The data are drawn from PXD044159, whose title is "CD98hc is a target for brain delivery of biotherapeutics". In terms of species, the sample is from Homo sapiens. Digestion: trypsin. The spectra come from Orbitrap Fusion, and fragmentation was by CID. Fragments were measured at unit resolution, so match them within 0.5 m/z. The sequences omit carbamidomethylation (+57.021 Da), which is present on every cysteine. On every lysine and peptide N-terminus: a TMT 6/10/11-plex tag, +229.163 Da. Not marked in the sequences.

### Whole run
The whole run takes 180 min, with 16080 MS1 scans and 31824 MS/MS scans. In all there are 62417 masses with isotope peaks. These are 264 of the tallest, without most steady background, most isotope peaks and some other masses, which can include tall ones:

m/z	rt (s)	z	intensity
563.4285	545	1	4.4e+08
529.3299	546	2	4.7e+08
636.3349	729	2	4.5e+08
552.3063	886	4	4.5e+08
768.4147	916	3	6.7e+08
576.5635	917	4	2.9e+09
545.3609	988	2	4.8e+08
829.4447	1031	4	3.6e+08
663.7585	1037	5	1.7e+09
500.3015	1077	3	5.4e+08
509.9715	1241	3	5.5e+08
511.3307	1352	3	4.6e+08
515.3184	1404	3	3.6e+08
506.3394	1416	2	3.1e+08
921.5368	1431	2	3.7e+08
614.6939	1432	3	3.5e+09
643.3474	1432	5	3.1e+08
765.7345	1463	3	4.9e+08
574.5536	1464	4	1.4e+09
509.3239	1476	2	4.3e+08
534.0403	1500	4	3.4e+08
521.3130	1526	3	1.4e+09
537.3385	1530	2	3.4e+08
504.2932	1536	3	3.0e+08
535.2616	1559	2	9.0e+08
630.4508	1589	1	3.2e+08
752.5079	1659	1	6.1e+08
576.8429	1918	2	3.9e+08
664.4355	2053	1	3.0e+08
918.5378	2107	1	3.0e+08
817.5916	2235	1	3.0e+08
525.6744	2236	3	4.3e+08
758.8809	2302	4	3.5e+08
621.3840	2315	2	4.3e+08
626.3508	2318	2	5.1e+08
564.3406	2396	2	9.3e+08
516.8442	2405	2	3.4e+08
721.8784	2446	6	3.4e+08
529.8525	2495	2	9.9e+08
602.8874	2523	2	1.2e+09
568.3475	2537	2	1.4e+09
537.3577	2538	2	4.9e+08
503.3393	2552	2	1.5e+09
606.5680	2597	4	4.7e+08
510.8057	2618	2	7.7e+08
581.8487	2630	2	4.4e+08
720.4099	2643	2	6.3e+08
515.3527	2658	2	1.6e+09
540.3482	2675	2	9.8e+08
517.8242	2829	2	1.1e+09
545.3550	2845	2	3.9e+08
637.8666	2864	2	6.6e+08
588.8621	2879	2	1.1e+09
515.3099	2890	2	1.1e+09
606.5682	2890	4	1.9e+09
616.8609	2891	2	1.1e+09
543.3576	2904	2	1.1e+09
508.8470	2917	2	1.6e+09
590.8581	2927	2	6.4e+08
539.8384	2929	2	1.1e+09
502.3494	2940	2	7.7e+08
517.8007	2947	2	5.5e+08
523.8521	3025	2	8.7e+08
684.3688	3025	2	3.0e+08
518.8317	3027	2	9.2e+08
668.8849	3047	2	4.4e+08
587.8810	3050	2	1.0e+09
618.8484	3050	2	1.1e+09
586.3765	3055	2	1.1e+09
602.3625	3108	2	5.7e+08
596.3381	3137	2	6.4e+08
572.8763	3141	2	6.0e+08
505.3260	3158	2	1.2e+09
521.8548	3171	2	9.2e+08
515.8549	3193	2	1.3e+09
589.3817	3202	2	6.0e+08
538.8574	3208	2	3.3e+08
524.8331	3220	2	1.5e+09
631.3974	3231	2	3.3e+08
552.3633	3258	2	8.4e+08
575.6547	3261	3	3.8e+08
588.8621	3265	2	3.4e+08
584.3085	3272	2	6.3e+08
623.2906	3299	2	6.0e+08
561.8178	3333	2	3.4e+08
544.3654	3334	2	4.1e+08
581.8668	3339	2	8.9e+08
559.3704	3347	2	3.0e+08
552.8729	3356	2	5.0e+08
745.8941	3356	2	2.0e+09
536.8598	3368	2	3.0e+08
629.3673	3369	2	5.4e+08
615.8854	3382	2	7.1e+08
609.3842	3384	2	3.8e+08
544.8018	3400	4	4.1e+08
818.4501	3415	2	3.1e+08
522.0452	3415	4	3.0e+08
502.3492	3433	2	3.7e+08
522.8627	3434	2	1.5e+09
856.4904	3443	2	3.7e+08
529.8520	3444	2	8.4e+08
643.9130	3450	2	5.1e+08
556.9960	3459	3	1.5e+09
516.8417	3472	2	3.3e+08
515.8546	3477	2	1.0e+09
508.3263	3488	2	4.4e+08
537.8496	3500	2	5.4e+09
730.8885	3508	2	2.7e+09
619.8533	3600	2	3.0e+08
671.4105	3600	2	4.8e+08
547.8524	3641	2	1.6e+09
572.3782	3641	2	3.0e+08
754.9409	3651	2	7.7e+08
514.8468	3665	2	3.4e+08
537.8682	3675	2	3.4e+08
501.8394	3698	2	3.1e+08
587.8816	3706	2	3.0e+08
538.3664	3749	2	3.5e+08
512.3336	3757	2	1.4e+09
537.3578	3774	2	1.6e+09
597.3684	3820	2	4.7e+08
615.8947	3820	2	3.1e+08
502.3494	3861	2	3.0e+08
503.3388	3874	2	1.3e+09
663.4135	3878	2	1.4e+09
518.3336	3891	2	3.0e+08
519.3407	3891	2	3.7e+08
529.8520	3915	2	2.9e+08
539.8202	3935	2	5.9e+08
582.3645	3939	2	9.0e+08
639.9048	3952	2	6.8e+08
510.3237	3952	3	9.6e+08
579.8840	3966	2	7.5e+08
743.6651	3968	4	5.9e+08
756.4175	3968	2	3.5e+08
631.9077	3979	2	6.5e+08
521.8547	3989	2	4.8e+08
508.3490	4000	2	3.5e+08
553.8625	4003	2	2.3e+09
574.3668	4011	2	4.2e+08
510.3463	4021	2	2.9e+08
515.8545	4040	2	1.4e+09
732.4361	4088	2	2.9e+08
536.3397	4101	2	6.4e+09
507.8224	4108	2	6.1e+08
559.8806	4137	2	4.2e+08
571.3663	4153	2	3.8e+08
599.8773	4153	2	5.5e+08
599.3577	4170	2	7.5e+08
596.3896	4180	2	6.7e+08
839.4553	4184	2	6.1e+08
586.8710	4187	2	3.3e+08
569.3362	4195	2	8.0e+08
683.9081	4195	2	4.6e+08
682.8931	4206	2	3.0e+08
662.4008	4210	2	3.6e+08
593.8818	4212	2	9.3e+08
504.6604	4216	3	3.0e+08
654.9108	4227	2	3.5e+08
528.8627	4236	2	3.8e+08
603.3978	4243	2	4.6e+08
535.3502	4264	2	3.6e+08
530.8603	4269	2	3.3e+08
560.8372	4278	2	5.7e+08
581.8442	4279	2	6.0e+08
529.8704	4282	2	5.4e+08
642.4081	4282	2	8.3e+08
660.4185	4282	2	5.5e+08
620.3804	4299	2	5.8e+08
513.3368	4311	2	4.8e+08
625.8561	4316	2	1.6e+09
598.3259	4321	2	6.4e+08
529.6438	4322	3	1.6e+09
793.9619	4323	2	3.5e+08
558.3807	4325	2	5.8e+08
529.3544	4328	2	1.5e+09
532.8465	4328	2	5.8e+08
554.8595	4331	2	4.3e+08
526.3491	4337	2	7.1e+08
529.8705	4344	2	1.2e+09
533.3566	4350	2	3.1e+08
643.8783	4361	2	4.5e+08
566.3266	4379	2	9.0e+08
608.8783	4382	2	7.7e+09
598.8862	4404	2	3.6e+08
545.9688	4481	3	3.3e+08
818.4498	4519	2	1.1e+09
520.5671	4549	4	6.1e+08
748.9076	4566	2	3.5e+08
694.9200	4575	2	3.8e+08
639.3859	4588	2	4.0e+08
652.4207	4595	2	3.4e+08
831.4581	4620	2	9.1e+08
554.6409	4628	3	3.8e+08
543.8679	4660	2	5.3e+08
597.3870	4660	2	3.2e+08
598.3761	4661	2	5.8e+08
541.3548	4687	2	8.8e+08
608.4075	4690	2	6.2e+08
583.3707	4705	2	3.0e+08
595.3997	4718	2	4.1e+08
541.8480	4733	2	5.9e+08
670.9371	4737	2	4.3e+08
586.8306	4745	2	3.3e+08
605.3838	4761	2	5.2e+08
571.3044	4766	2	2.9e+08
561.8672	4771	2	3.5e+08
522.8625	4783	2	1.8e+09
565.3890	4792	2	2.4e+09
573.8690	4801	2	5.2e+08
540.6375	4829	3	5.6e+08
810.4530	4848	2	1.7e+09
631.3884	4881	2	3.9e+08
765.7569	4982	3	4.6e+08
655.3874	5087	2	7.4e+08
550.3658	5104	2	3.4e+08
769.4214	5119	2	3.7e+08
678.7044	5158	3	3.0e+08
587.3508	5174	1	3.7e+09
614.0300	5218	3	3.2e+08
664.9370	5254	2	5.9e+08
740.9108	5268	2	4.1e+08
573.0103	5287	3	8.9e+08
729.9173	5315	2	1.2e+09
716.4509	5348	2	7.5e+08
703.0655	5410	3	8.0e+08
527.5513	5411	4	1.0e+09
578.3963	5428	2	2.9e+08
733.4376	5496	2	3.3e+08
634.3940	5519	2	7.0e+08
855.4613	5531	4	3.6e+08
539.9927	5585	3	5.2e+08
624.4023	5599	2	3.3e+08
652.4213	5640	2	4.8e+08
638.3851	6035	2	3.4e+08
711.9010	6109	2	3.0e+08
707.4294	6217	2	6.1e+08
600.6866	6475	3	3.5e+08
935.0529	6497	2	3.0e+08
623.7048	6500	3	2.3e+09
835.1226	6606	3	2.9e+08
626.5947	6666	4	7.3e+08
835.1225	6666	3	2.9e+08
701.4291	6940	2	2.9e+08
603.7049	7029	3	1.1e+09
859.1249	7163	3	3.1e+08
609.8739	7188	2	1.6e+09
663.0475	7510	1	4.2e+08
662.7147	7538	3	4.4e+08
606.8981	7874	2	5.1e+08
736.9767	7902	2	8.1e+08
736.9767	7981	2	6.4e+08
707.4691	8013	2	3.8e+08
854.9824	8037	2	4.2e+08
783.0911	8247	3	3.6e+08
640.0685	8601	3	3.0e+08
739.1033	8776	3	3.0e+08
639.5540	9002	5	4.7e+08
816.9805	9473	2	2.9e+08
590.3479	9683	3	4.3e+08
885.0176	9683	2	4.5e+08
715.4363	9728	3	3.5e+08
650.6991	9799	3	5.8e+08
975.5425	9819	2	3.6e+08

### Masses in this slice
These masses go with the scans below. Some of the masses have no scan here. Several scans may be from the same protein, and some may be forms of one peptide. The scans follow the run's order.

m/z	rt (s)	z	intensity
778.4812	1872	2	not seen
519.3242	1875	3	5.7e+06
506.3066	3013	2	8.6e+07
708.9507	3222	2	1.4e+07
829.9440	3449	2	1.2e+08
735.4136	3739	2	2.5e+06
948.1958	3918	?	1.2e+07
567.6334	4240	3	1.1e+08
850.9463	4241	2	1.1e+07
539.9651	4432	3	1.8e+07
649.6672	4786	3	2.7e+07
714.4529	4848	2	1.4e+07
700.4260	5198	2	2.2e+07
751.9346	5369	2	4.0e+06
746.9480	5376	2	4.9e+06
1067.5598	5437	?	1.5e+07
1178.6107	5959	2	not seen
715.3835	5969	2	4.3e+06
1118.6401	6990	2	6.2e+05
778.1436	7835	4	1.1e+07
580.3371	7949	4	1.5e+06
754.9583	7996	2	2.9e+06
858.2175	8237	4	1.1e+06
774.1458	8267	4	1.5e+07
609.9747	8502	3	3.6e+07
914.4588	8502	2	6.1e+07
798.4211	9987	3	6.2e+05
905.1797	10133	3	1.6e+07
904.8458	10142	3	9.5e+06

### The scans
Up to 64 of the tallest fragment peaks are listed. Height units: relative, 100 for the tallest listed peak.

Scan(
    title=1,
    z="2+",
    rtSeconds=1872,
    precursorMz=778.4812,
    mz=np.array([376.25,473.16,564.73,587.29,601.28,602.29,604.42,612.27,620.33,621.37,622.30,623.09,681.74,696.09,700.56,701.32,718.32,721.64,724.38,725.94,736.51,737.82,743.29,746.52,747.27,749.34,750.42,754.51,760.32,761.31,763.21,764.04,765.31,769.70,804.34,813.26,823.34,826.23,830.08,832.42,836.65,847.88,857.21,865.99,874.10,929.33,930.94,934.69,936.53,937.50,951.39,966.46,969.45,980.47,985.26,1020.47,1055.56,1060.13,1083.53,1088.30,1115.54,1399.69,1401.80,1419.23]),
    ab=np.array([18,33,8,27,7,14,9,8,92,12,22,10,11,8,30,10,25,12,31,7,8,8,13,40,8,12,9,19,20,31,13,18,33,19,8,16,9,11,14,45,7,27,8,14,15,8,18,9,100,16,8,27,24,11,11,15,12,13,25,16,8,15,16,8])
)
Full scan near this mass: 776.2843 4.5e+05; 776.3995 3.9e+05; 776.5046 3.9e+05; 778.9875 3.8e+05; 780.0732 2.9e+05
Leading candidate: KHPDFPK
Probability correct: 0.90
Not ruled out: nothing close
From: Nucleolar transcription factor 1 (UBTF, P17480)
What each peak is: {"y1": 376.25, "y2": 473.16, "y3": 620.33, "y5": 832.42, "y6": 969.45, "b1": 587.29, "b2": 724.38, "b4": 936.53, "b5": 1083.53, "y3-H2O": 602.29, "y4-NH3": 718.32, "b3-NH3": 804.34, "a5": 1055.56, "y3 M+1": 621.37, "b4 M+1": 937.50}

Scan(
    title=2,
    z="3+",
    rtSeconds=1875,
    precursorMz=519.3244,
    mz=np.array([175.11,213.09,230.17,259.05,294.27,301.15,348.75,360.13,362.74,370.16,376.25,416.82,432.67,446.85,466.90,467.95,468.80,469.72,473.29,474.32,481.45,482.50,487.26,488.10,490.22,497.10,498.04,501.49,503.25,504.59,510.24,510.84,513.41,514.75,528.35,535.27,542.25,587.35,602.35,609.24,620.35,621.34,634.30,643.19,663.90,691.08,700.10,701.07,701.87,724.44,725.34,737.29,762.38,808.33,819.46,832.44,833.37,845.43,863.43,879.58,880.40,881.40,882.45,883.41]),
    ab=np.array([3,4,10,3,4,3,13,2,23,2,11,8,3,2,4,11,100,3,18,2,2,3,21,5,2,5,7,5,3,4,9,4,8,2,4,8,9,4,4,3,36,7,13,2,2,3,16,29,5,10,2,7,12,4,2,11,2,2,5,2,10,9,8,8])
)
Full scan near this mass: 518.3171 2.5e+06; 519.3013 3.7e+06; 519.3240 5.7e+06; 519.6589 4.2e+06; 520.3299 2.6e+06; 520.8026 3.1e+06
Same neutral mass as scan 1, at another charge and at about the same time. Recurring here: that scan's b1, b2, y1, y2, y3 and y5.
Leading candidate: KHPDFPK
Probability correct: 0.99
Not ruled out: nothing close
From: Nucleolar transcription factor 1 (UBTF, P17480)
What each peak is: {"y1": 376.25, "y2": 473.29, "y3": 620.35, "y5": 832.44, "y5(2+)": 416.82, "b1": 587.35, "b2": 724.44, "b2(2+)": 362.74, "b4(2+)": 468.80, "b5(2+)": 542.25, "y3-H2O": 602.35, "precursor-H2O(3+)": 513.41, "y2 M+1": 474.32, "y3 M+1": 621.34, "b2 M+1": 725.34, "y5 M+1": 833.37}

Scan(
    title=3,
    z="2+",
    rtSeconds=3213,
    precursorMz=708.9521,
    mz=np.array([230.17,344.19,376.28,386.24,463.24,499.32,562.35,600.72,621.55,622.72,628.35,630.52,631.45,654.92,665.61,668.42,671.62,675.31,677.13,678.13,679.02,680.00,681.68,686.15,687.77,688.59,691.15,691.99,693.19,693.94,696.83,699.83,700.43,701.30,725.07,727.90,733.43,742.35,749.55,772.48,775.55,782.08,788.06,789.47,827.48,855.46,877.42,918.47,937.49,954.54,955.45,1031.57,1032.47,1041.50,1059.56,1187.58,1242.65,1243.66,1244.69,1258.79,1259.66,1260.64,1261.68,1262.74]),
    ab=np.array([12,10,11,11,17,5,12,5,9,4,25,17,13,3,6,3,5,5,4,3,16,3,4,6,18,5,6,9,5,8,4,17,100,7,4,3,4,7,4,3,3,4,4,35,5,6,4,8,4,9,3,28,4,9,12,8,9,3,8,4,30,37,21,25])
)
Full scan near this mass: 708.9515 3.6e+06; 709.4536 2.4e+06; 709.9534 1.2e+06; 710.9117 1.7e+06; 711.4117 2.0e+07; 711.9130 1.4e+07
Leading candidate: RLENIVSK
Probability correct: 0.99
Not ruled out: nothing close
From: Nostrin (NOSTRIN, Q8IVI9)
What each peak is: {"y1": 376.28, "y2": 463.24, "y3": 562.35, "y5": 789.47, "y6": 918.47, "y7": 1031.57, "b1": 386.24, "b2": 499.32, "b3": 628.35, "b4": 742.35, "b5": 855.46, "b6": 954.54, "b7": 1041.50, "y5-NH3": 772.48, "b6-NH3": 937.49, "a5": 827.48, "precursor-H2O(2+)": 699.83, "b6 M+1": 955.45, "y7 M+1": 1032.47}

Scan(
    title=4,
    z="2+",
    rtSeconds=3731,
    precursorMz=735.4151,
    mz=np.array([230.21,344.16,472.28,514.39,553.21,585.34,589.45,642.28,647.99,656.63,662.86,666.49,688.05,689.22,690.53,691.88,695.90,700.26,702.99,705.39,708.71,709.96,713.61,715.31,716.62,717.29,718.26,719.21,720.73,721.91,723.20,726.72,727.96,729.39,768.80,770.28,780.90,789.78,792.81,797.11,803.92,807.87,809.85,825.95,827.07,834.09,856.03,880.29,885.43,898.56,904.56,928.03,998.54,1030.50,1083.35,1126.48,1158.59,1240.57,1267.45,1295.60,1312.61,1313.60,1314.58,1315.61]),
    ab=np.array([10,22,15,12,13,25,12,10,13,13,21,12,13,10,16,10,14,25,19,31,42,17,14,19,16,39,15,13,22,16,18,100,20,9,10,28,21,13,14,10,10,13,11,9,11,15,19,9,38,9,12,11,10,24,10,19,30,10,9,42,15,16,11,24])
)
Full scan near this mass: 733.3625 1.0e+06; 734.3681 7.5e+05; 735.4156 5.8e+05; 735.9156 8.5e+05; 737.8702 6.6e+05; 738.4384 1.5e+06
Leading candidate: NQLGQFLQHR
Probability correct: 0.99
Not ruled out: nothing close
From: AP-2 complex subunit alpha-1 (AP2A1, O95782) (or a close relative)
What each peak is: {"y4": 553.21, "y5": 700.26, "y7": 885.43, "y8": 998.54, "y9": 1126.48, "b1": 344.16, "b2": 472.28, "b3": 585.34, "b4": 642.28, "b5": 770.28, "b7": 1030.50, "b8": 1158.59, "b9": 1295.60, "precursor-H2O(2+)": 726.72}

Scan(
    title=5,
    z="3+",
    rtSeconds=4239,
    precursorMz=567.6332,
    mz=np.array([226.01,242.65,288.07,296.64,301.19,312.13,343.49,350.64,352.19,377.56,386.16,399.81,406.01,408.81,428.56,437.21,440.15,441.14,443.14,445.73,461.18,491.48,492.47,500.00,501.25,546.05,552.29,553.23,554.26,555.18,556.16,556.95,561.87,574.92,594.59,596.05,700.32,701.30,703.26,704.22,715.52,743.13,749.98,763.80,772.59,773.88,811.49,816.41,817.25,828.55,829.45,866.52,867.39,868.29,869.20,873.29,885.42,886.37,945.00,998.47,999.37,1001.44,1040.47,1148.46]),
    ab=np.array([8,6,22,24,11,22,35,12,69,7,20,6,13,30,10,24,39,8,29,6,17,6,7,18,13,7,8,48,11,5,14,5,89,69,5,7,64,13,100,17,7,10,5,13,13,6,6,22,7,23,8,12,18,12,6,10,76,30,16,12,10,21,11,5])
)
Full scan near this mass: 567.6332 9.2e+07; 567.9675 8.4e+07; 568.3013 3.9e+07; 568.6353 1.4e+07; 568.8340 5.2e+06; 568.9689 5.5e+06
Relative to scan 4, this peptide measures about 231.06 Da heavier. Recurring here: that scan's y4, y5, y7 and y8. Shifted by that mass: scan 4's b2 to 703.26 (b4 here), b3 to 816.41 (b5 here), b4 to 873.29 (b6 here), b5 to 1001.44 (b7 here).
Leading candidate: ACNQLGQFLQHR
Probability correct: 0.99
Not ruled out: nothing close
From: AP-2 complex subunit alpha-1 (AP2A1, O95782) (or a close relative)
What each peak is: {"y2": 312.13, "y3": 440.15, "y4": 553.23, "y5": 700.32, "y5(2+)": 350.64, "y7": 885.42, "y8": 998.47, "y8(2+)": 500.00, "b1": 301.19, "b2": 461.18, "b3(2+)": 288.07, "b4": 703.26, "b4(2+)": 352.19, "b5": 816.41, "b6": 873.29, "b6(2+)": 437.21, "b7": 1001.44, "b8": 1148.46, "b8(2+)": 574.92, "b11(2+)": 763.80, "y7(2+) or b2-H2O": 443.14, "precursor-H2O(3+)": 561.87, "y3 M+1": 441.14, "y4 M+1": 554.26, "y5 M+1": 701.30, "b4 M+1": 704.22, "b5 M+1": 817.25, "y7 M+1": 886.37, "y8 M+1": 999.37}

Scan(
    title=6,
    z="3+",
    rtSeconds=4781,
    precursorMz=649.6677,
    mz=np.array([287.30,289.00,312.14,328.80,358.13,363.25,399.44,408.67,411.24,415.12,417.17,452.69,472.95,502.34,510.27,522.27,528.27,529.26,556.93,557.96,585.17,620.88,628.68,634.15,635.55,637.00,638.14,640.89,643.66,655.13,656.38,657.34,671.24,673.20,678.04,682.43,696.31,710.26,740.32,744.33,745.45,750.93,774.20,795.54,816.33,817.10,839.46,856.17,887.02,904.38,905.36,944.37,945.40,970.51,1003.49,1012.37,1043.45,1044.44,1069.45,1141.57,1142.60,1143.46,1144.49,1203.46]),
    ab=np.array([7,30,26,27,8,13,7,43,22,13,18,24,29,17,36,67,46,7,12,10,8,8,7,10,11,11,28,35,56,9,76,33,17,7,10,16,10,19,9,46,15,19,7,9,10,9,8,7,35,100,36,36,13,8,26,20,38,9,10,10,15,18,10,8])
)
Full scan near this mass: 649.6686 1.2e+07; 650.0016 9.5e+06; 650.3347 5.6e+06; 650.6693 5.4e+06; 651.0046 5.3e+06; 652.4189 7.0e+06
Leading candidate: QGLQCQVCSFVVHR
Probability correct: 0.99
Not ruled out: nothing close
From: Protein kinase C gamma type (PRKCG, P05129)
What each peak is: {"y2": 312.14, "y3": 411.24, "y4": 510.27, "y5": 657.34, "y6": 744.33, "y7": 904.38, "y7(2+)": 452.69, "y8": 1003.49, "y8(2+)": 502.34, "y13(2+)": 795.54, "b1": 358.13, "b2": 415.12, "b3": 528.27, "b4": 656.38, "b5": 816.33, "b5(2+)": 408.67, "b6": 944.37, "b7": 1043.45, "b7(2+)": 522.27, "b8": 1203.46, "b13(2+)": 887.02, "y11(2+) or b10-H2O(2+)": 710.26, "precursor-H2O(3+)": 643.66, "b3 M+1": 529.26, "y6 M+1": 745.45, "y7 M+1": 905.36, "b6 M+1": 945.40, "b7 M+1": 1044.44}

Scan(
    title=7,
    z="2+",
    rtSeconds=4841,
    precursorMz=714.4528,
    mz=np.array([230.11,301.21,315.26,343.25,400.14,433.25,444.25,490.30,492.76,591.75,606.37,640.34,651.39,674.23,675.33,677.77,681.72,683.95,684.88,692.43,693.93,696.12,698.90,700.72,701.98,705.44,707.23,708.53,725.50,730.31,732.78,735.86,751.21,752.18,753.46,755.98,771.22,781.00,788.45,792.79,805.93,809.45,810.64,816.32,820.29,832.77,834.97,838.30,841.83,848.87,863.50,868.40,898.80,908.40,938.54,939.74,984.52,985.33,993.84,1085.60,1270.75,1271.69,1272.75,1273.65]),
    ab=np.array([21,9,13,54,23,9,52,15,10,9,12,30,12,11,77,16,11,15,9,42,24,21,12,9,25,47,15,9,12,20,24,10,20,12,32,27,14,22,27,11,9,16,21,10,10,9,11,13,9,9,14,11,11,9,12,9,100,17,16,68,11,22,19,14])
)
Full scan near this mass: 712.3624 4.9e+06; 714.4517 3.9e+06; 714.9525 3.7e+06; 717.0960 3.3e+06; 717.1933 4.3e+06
Leading candidate: ITPVIGQGGK
Probability correct: 0.99
Not ruled out: nothing close
From: High affinity cAMP-specific and IBMX-insensitive 3',5'-cyclic phosphodiesterase 8B (PDE8B, O95263)
What each peak is: {"y2": 433.25, "y3": 490.30, "y5": 675.33, "y6": 788.45, "y8": 984.52, "y8(2+)": 492.76, "y9": 1085.60, "b1": 343.25, "b2": 444.25, "b4": 640.34, "b5": 753.46, "b7": 938.54, "a1": 315.26, "a5": 725.50, "precursor-H2O(2+)": 705.44, "y8 M+1": 985.33}

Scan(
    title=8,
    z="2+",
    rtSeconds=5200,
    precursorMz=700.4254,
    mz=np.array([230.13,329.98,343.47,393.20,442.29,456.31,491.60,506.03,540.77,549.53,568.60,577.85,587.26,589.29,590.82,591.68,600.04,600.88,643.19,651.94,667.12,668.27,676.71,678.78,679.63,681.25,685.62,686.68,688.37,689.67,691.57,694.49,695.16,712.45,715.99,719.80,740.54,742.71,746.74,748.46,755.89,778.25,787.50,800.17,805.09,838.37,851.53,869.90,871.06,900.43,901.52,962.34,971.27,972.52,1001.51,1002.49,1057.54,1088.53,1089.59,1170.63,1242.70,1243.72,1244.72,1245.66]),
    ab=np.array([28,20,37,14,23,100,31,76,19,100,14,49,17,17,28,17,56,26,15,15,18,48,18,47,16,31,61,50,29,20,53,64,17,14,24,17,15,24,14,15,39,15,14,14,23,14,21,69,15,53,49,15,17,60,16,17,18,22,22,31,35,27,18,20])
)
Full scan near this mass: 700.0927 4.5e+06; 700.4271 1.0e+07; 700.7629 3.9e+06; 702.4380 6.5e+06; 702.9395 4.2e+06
Leading candidate: no confident match

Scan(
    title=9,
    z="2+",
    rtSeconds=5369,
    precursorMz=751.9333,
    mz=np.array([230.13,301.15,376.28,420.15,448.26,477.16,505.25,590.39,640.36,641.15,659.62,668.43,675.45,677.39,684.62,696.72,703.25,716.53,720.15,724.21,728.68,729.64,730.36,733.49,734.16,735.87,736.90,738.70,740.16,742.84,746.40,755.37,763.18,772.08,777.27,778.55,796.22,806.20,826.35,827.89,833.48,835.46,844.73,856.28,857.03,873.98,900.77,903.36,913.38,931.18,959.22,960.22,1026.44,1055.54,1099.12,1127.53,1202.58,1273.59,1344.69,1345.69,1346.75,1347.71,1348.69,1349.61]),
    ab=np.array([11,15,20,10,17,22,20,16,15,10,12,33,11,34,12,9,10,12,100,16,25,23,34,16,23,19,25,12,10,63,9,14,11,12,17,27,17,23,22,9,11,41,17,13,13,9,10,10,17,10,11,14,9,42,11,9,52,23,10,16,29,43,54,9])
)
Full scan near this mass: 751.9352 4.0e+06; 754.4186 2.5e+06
Leading candidate: AFGYSASLTK
Probability correct: 0.99
Not ruled out: nothing close
From: Zinc finger protein 483 (ZNF483, Q8TF39)
What each peak is: {"y1": 376.28, "y3": 590.39, "y4": 677.39, "y6": 835.46, "y8": 1055.54, "y9": 1202.58, "b1": 301.15, "b2": 448.26, "b3": 505.25, "b4": 668.43, "b5": 755.37, "b6": 826.35, "b7": 913.38, "b8": 1026.44, "b9": 1127.53, "a2": 420.15, "a4": 640.36, "a3 or y2": 477.16, "precursor-H2O(2+)": 742.84}

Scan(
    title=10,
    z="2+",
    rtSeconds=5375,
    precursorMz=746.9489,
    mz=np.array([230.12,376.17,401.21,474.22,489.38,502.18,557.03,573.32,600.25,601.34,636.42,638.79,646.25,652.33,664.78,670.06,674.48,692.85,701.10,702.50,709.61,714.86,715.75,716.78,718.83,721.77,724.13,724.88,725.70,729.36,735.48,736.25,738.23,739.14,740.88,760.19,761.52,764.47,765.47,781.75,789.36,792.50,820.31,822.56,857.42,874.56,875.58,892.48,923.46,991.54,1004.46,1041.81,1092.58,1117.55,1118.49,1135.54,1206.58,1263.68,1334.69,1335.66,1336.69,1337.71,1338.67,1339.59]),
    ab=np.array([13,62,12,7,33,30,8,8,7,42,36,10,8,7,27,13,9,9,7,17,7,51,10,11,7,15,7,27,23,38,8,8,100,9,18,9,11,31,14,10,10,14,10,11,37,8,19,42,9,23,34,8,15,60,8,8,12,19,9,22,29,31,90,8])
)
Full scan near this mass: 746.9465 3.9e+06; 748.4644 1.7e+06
Leading candidate: GNTVQQFLK
Probability correct: 0.99
Not ruled out: nothing close
From: Protein FAM50B (FAM50B, Q9Y247)
What each peak is: {"y1": 376.17, "y2": 489.38, "y3": 636.42, "y4": 764.47, "y5": 892.48, "y6": 991.54, "y7": 1092.58, "y8": 1206.58, "b2": 401.21, "b3": 502.18, "b4": 601.34, "b5": 729.36, "b6": 857.42, "b7": 1004.46, "b8": 1117.55, "a3": 474.22, "a4": 573.32, "precursor-H2O(2+)": 738.23, "y4 M+1": 765.47, "b8 M+1": 1118.49}

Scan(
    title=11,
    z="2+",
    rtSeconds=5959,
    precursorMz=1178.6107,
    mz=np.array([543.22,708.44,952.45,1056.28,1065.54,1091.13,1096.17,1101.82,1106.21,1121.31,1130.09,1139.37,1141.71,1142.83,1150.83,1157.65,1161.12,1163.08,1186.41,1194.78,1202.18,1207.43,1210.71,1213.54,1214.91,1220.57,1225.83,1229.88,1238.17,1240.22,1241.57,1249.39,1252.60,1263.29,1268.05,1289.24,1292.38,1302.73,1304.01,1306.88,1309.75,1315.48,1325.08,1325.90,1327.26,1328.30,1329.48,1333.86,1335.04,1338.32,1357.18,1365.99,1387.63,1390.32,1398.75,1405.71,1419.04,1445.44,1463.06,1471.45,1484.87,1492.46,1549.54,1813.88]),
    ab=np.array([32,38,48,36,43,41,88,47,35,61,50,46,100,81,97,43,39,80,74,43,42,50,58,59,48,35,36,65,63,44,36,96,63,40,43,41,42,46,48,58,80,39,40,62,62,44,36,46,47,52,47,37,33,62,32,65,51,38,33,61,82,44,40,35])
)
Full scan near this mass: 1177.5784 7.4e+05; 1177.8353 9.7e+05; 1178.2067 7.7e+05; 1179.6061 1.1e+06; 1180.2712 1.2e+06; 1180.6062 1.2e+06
Leading candidate: ANAGPNTNGSQFFICTAK
Probability correct: 0.60
Not ruled out: nothing close
From: Peptidyl-prolyl cis-trans isomerase A (PPIA, P62937) (or a close relative), if the peptide is right
What each peak is: {"y4": 708.44, "y10": 1387.63, "y14": 1813.88, "b4": 543.22, "b11": 1241.57, "b8-NH3": 952.45}

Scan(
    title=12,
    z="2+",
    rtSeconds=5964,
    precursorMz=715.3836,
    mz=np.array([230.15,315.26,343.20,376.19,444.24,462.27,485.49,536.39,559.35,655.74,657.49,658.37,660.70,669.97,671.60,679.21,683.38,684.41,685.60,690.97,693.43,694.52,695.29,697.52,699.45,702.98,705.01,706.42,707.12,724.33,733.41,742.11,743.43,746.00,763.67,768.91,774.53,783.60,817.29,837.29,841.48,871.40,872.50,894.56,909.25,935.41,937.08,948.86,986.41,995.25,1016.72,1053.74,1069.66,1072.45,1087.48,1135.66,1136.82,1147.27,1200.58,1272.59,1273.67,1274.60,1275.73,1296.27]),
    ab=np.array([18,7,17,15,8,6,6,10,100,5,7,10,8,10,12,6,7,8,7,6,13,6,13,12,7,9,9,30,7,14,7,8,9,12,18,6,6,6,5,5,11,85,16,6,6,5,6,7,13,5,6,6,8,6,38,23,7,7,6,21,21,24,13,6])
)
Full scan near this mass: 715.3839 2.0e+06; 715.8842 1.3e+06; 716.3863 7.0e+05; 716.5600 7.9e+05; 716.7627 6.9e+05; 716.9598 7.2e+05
Leading candidate: ITDFGMCK
Probability correct: 0.99
Not ruled out: nothing close
From: Protein kinase C gamma type (PRKCG, P05129)
What each peak is: {"y1": 376.19, "y2": 536.39, "y4": 724.33, "y5": 871.40, "y6": 986.41, "y7": 1087.48, "b1": 343.20, "b2": 444.24, "b3": 559.35, "b6": 894.56, "a1": 315.26, "y5 M+1": 872.50}

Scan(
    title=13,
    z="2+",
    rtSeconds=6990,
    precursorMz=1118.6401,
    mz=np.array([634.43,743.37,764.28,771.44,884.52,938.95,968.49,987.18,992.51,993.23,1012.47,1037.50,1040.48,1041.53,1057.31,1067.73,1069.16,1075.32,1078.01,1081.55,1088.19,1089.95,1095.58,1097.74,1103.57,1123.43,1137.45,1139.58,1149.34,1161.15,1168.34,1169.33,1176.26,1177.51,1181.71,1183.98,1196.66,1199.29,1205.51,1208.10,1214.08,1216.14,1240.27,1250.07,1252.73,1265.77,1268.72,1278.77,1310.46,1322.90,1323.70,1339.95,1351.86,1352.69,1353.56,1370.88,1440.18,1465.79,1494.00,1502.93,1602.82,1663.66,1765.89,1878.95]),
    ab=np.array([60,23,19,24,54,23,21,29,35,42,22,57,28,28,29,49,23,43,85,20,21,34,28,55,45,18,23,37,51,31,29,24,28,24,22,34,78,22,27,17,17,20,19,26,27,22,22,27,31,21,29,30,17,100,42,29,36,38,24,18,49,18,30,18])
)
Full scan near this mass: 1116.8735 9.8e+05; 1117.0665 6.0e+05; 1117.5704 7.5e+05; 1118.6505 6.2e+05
Leading candidate: QLYHLGVVEAYSGLTK
Probability correct: 0.99
Not ruled out: nothing close
From: ATP-dependent RNA helicase A (DHX9, Q08211)
What each peak is: {"y7": 968.49, "y8": 1097.74, "y9": 1196.66, "y11": 1352.69, "y12": 1465.79, "y13": 1602.82, "y14": 1765.89, "y15": 1878.95, "b3": 634.43, "b4": 771.44, "b5": 884.52, "b7": 1040.48, "b8": 1139.58, "b9": 1268.72, "b10": 1339.95, "b11": 1502.93, "y10-NH3": 1278.77, "a4": 743.37, "a7": 1012.47, "y11 M+1": 1353.56}

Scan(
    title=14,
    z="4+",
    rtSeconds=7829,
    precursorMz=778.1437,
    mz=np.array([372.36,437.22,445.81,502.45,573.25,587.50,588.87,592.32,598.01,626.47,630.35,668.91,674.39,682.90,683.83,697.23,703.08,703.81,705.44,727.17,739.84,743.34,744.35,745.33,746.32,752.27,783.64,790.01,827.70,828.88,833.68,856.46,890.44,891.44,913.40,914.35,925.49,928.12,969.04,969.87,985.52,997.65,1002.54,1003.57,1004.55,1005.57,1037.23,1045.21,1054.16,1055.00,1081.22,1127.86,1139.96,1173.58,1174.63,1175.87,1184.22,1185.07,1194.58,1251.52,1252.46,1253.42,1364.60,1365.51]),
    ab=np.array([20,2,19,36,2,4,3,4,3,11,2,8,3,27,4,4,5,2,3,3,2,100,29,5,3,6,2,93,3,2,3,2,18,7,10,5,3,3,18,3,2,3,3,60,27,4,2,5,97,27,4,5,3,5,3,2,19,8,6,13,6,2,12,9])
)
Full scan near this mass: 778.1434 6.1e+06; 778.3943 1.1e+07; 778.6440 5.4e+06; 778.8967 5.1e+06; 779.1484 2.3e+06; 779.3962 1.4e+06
Leading candidate: GFTGLQGLP(+15.99)GP(+15.99)P(+15.99)GPNGEQGSAGIP(+15.99)GPFGPR
Probability correct: 0.20
Not ruled out: GFTGLQGLP(+15.99)GPP(+15.99)GP(+15.99)NGEQGSAGIP(+15.99)GPFGPR (prob. 0.20)
Same sequence; the site is what is uncertain.
From: Collagen alpha-2(V) chain (COL5A2, P05997), if the peptide is right
What each peak is under the best match: {"y5": 573.25, "y6": 630.35, "y7": 743.34, "y7(2+)": 372.36, "y8": 856.46, "y9": 913.40, "y20(2+)": 969.04, "y21(2+)": 997.65, "y22(2+)": 1054.16, "b4": 592.32, "b5": 705.44, "b7": 890.44, "b7(2+)": 445.81, "b8": 1003.57, "b8(2+)": 502.45, "b10": 1173.58, "b23(2+)": 1184.22, "b8-H2O": 985.52, "y7 M+1": 744.35, "b7 M+1": 891.44, "y9 M+1": 914.35, "b8 M+1": 1004.55, "b10 M+1": 1174.63}

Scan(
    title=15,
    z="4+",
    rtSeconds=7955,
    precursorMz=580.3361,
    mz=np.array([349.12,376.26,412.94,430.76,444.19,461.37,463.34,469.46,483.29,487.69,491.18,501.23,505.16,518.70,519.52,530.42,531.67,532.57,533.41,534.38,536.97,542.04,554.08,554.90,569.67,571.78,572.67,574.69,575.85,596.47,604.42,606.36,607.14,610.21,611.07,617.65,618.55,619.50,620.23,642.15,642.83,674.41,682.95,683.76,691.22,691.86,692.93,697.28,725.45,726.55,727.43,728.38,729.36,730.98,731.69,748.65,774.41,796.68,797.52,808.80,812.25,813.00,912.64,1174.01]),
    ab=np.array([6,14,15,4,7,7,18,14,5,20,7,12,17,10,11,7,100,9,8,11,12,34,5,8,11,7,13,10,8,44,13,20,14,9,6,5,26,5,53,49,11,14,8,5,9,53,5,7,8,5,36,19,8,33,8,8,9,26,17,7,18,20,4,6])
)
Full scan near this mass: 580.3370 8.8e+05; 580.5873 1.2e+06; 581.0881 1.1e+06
Leading candidate: LASPEPLVAFSHHVLDK
Probability correct: 0.99
Not ruled out: nothing close
From: Dedicator of cytokinesis protein 6 (DOCK6, Q96HP0)
What each peak is: {"y1": 376.26, "y2": 491.18, "y3": 604.42, "y8(2+)": 606.36, "y9(2+)": 642.15, "y10(2+)": 691.86, "y12(2+)": 796.68, "y12(3+)": 531.67, "y13(3+)": 574.69, "b3": 501.23, "b5": 727.43, "b7(2+)": 469.46, "b8(2+)": 518.70, "b14(3+)": 572.67, "b15(3+)": 610.21, "b3-H2O": 483.29, "b12-H2O(2+)": 730.98, "b5 M+1": 728.38}

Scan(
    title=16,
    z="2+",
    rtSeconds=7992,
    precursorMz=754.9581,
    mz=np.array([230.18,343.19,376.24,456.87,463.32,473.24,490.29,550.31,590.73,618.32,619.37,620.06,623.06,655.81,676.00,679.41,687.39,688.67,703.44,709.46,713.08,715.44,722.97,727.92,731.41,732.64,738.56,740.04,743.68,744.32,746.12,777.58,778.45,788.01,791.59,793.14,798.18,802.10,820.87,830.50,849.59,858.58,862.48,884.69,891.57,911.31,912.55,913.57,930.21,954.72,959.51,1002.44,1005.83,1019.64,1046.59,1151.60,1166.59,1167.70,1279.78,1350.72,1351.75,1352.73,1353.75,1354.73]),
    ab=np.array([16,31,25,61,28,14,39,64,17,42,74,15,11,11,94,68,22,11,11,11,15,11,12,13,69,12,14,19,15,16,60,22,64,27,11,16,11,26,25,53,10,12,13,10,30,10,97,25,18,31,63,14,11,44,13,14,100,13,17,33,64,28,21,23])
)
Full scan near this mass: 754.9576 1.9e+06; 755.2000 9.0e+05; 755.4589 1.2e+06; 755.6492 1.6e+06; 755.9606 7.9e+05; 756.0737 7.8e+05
Leading candidate: LFQLVESSK
Probability correct: 0.99
Not ruled out: nothing close
From: Nostrin (NOSTRIN, Q8IVI9)
What each peak is: {"y1": 376.24, "y2": 463.32, "y3": 550.31, "y4": 679.41, "y5": 778.45, "y6": 891.57, "y7": 1019.64, "y8": 1166.59, "b1": 343.19, "b2": 490.29, "b3": 618.32, "b4": 731.41, "b5": 830.50, "b6": 959.51, "b7": 1046.59, "a4": 703.44, "precursor-H2O(2+)": 746.12, "y8 M+1": 1167.70}

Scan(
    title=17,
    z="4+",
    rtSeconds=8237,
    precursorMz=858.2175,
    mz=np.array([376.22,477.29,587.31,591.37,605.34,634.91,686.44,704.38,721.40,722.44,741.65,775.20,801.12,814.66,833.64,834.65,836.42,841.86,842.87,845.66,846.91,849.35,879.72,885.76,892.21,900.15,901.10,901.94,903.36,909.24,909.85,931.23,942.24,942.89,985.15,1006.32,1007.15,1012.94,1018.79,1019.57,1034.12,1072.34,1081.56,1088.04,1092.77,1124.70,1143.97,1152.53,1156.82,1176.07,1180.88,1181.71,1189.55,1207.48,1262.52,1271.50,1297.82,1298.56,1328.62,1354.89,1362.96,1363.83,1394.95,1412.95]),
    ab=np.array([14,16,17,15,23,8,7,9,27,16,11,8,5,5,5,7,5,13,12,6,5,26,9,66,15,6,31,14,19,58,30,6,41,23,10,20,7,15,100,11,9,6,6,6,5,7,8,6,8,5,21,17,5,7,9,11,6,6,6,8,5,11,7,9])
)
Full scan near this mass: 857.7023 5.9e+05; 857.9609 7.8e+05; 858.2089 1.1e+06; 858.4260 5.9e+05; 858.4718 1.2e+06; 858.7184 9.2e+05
Leading candidate: TSVQFQNFSPTVVHPGDLQ(+0.98)TQLAVQTK
Probability correct: 0.30
Not ruled out: TSVQFQNFSPTVVHPGDLQTQ(+0.98)LAVQTK (prob. 0.15); TSVQFQNFSPTVVHPGDLQTQLAVQTK selected as M+1 (prob. 0.15)
From: AP-2 complex subunit alpha-1 (AP2A1, O95782), if the peptide is right
What each peak is under the best match: {"y1": 376.22, "y2": 477.29, "y3": 605.34, "y4": 704.38, "y18(2+)": 1081.56, "y18(3+)": 721.40, "y26(3+)": 1034.12, "b8(2+)": 591.37, "b14(2+)": 901.10, "b18(2+)": 1092.77, "b20(2+)": 1207.48, "b21(2+)": 1271.50, "b23(2+)": 1363.83, "y3-H2O": 587.31, "y4-H2O": 686.44, "b6-NH3": 903.36, "b21-H2O(2+)": 1262.52, "b23-H2O(2+)": 1354.89}

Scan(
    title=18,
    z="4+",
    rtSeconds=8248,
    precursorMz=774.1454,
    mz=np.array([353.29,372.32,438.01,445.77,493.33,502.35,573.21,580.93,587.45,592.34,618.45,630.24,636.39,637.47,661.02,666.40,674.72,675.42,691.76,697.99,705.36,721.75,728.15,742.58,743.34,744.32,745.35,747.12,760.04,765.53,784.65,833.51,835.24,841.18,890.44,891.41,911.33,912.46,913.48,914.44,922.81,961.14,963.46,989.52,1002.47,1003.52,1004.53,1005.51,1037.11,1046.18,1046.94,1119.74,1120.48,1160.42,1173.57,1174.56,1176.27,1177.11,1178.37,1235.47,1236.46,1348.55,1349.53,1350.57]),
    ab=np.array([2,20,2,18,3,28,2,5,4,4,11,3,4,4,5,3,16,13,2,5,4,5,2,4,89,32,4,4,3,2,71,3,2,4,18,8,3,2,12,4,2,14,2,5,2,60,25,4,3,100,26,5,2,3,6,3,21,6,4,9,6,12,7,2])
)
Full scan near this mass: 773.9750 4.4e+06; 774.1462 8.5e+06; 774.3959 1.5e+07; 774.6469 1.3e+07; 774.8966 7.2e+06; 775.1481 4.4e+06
Leading candidate: GFTGLQGLP(+15.99)GPP(+15.99)GPNGEQGSAGIP(+15.99)GPFGPR
Probability correct: 0.35
Not ruled out: GFTGLQGLP(+15.99)GPPGP(+15.99)NGEQGSAGIP(+15.99)GPFGPR (prob. 0.05)
Same sequence; the site is what is uncertain.
From: Collagen alpha-2(V) chain (COL5A2, P05997), if the peptide is right
What each peak is under the best match: {"y5": 573.21, "y6": 630.24, "y7": 743.34, "y7(2+)": 372.32, "y9": 913.48, "y15(2+)": 721.75, "y20(2+)": 961.14, "y21(2+)": 989.52, "y22(2+)": 1046.18, "b4": 592.34, "b5": 705.36, "b6": 833.51, "b7": 890.44, "b7(2+)": 445.77, "b8": 1003.52, "b8(2+)": 502.35, "b10": 1173.57, "b23(2+)": 1176.27, "y7 M+1": 744.32, "b7 M+1": 891.41, "y9 M+1": 914.44, "b8 M+1": 1004.53, "b10 M+1": 1174.56}

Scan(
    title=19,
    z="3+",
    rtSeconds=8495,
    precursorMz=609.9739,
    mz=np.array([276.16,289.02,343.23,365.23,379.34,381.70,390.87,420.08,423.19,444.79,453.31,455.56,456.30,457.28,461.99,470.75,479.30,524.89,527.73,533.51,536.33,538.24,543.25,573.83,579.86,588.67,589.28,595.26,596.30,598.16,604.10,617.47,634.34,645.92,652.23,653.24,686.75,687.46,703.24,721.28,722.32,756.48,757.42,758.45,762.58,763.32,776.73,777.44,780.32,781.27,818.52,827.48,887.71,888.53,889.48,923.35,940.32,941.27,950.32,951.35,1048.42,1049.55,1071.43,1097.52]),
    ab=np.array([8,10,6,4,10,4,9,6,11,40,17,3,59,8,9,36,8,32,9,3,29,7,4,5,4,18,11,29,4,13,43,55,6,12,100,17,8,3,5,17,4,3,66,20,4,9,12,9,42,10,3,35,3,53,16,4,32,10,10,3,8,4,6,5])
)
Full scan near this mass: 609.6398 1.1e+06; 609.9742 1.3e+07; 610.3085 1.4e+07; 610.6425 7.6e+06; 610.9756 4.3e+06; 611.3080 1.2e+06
Leading candidate: IIPGFMCQGGDFTR
Probability correct: 0.99
Not ruled out: nothing close
From: Peptidyl-prolyl cis-trans isomerase A (PPIA, P62937) (or a close relative)
What each peak is: {"y2": 276.16, "y3": 423.19, "y4": 538.24, "y5": 595.26, "y6": 652.23, "y7": 780.32, "y7(2+)": 390.87, "y8": 940.32, "y8(2+)": 470.75, "y9": 1071.43, "y9(2+)": 536.33, "y12(2+)": 686.75, "b1": 343.23, "b2": 456.30, "b5": 757.42, "b5(2+)": 379.34, "b6": 888.53, "b6(2+)": 444.79, "b7": 1048.42, "b7(2+)": 524.89, "b8(2+)": 588.67, "b9(2+)": 617.47, "b10(2+)": 645.92, "b11(2+)": 703.24, "b12(2+)": 776.73, "b13(2+)": 827.48, "y6-H2O": 634.34, "y7-NH3": 763.32, "y7-H2O(2+)": 381.70, "y8-NH3": 923.35, "b8-H2O(2+)": 579.86, "b13-H2O(2+)": 818.52, "precursor-H2O(3+)": 604.10, "b2 M+1": 457.28, "y5 M+1": 596.30, "y6 M+1": 653.24, "b5 M+1": 758.45, "y7 M+1": 781.27, "b6 M+1": 889.48, "y8 M+1": 941.27, "b7 M+1": 1049.55}

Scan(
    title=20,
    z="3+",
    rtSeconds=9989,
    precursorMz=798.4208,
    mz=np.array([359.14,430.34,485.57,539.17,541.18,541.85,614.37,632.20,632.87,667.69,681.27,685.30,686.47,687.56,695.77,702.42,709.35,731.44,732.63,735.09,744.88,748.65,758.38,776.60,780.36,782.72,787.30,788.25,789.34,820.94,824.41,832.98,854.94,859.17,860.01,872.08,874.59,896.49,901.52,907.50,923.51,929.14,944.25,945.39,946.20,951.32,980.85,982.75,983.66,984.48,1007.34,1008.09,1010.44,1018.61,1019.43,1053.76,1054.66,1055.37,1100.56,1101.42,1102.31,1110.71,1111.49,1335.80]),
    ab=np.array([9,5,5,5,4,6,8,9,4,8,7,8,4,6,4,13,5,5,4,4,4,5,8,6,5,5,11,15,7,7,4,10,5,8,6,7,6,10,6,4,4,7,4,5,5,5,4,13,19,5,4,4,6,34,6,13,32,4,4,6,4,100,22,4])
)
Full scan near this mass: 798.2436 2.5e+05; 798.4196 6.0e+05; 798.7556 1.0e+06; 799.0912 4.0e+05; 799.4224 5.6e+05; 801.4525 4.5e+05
Leading candidate: LATVAPMSVYACLGNDAAAIR
Probability correct: 0.90
Not ruled out: nothing close
From: Nucleoporin NUP188 (NUP188, Q5SRE5)
What each peak is: {"y3": 359.14, "y4": 430.34, "y8": 787.30, "y16(2+)": 854.94, "b4": 614.37, "b5": 685.30, "b10(2+)": 632.20, "b17(2+)": 982.75, "b19(2+)": 1053.76, "b5 M+1": 686.47}

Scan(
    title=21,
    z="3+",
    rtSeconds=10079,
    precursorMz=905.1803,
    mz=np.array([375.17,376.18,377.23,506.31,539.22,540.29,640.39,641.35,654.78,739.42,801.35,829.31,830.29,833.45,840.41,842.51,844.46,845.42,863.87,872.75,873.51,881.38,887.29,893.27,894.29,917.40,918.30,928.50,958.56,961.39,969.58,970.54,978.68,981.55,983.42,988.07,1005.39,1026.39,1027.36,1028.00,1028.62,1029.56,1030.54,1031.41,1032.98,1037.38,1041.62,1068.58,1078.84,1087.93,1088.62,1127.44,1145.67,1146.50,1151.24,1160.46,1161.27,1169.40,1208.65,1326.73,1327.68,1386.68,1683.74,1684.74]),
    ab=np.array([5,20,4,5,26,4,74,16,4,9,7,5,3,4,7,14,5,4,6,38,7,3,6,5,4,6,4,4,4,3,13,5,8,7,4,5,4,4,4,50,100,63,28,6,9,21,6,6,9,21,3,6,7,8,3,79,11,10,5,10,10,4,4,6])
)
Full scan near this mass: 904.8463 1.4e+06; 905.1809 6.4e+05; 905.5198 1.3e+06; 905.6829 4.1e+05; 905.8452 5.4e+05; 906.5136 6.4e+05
Leading candidate: LGQSVTTIPTVGFNVETVTYK selected as M+1
Probability correct: 0.60
Not ruled out: LGQ(+0.98)SVTTIPTVGFNVETVTYK (prob. 0.25)
Deamidation and a 13C precursor both add about 1 Da.
From: ADP-ribosylation factor 6 (ARF6, P62330)
What each peak is under the best match: {"y1": 376.18, "y2": 539.22, "y3": 640.39, "y4": 739.42, "y5": 840.41, "y6": 969.58, "y7": 1068.58, "y10": 1386.68, "y13": 1683.74, "y13(2+)": 842.51, "b11": 1326.73, "b15(2+)": 872.75, "b18(2+)": 1037.38, "b19(2+)": 1087.93, "b20(2+)": 1169.40, "y13-H2O(2+)": 833.45, "b17-H2O(2+)": 978.68, "b18-H2O(2+)": 1028.00, "b19-H2O(2+)": 1078.84, "b20-H2O(2+)": 1160.46, "y1 M+1": 377.23, "y2 M+1": 540.29, "y3 M+1": 641.35, "y6 M+1": 970.54, "b11 M+1": 1327.68}

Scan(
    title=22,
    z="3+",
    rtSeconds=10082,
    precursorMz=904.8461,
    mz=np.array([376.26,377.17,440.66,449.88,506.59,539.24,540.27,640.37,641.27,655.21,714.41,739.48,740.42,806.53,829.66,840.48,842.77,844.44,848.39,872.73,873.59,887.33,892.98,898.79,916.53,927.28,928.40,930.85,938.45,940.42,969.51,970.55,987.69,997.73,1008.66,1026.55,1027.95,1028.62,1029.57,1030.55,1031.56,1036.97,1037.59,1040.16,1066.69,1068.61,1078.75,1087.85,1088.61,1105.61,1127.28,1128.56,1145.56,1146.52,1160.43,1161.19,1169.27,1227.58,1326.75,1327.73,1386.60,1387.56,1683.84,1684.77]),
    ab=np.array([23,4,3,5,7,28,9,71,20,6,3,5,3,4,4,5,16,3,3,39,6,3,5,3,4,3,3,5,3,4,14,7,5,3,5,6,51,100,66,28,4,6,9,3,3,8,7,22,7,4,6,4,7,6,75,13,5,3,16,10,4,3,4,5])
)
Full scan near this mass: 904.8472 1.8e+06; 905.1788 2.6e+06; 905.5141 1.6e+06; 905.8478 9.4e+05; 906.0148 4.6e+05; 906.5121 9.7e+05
Leading candidate: LGQSVTTIPTVGFNVETVTYK
Probability correct: 0.99
Not ruled out: nothing close
From: ADP-ribosylation factor 6 (ARF6, P62330)
What each peak is: {"y1": 376.26, "y2": 539.24, "y3": 640.37, "y4": 739.48, "y5": 840.48, "y6": 969.51, "y7": 1068.61, "y10": 1386.60, "y13": 1683.84, "y13(2+)": 842.77, "b5": 714.41, "b7": 916.53, "b10": 1227.58, "b11": 1326.75, "b15(2+)": 872.73, "b17(2+)": 987.69, "b18(2+)": 1036.97, "b19(2+)": 1087.85, "b20(2+)": 1169.27, "b18-H2O(2+)": 1027.95, "b19-H2O(2+)": 1078.75, "b20-H2O(2+)": 1160.43, "y1 M+1": 377.17, "y2 M+1": 540.27, "y3 M+1": 641.27, "y6 M+1": 970.55, "b11 M+1": 1327.73, "y10 M+1": 1387.56, "y13 M+1": 1684.77}

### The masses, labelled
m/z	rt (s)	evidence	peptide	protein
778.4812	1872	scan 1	KHPDFPK	UBTF
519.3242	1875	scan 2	KHPDFPK	UBTF
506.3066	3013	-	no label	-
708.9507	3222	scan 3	RLENIVSK	NOSTRIN
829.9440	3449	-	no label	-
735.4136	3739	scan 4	NQLGQFLQHR	AP2A1 (or a close relative)
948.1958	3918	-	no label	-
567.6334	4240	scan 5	ACNQLGQFLQHR	AP2A1 (or a close relative)
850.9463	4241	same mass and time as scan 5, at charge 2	ACNQLGQFLQHR	AP2A1 (or a close relative)
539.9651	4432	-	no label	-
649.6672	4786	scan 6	QGLQCQVCSFVVHR	PRKCG
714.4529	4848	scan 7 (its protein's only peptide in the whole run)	ITPVIGQGGK	PDE8B (rests on one peptide)
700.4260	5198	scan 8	no label	-
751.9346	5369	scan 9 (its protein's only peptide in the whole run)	AFGYSASLTK	ZNF483 (rests on one peptide)
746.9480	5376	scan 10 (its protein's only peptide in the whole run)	GNTVQQFLK	FAM50B (rests on one peptide)
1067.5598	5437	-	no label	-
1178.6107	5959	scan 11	ANAGPNTNGSQFFICTAK (uncertain)	PPIA (or a close relative), if the peptide is right
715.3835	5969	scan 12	ITDFGMCK	PRKCG
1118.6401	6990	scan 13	QLYHLGVVEAYSGLTK	DHX9
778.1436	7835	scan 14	GFTGLQGLP(+15.99)GP(+15.99)P(+15.99)GPNGEQGSAGIP(+15.99)GPFGPR (only a guess)	COL5A2, if the peptide is right
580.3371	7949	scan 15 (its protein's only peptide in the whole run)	LASPEPLVAFSHHVLDK	DOCK6 (rests on one peptide)
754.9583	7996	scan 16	LFQLVESSK	NOSTRIN
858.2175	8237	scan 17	TSVQFQNFSPTVVHPGDLQ(+0.98)TQLAVQTK (only a guess)	AP2A1, if the peptide is right
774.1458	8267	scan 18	GFTGLQGLP(+15.99)GPP(+15.99)GPNGEQGSAGIP(+15.99)GPFGPR (only a guess)	COL5A2, if the peptide is right
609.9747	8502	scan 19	IIPGFMCQGGDFTR	PPIA (or a close relative)
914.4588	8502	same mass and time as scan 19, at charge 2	IIPGFMCQGGDFTR	PPIA (or a close relative)
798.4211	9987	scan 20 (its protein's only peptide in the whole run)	LATVAPMSVYACLGNDAAAIR	NUP188 (rests on one peptide)
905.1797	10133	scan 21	LGQSVTTIPTVGFNVETVTYK selected as M+1 (uncertain)	ARF6
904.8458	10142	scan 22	LGQSVTTIPTVGFNVETVTYK	ARF6

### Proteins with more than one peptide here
- Scans 3 and 16: 2 peptides of Nostrin (NOSTRIN, Q8IVI9). These scans cover residues 150-158 and 410-417 of its 506 residues.
- Scans 4 and 5: 2 peptides of AP-2 complex subunit alpha-1 (AP2A1, O95782). These scans cover residues 330-341 of its 977 residues. Each could also come from a close relative. Scan 17 may belong here too.
- Scans 6 and 12: 2 peptides of Protein kinase C gamma type (PRKCG, P05129). These scans cover residues 62-75 and 496-503 of its 697 residues.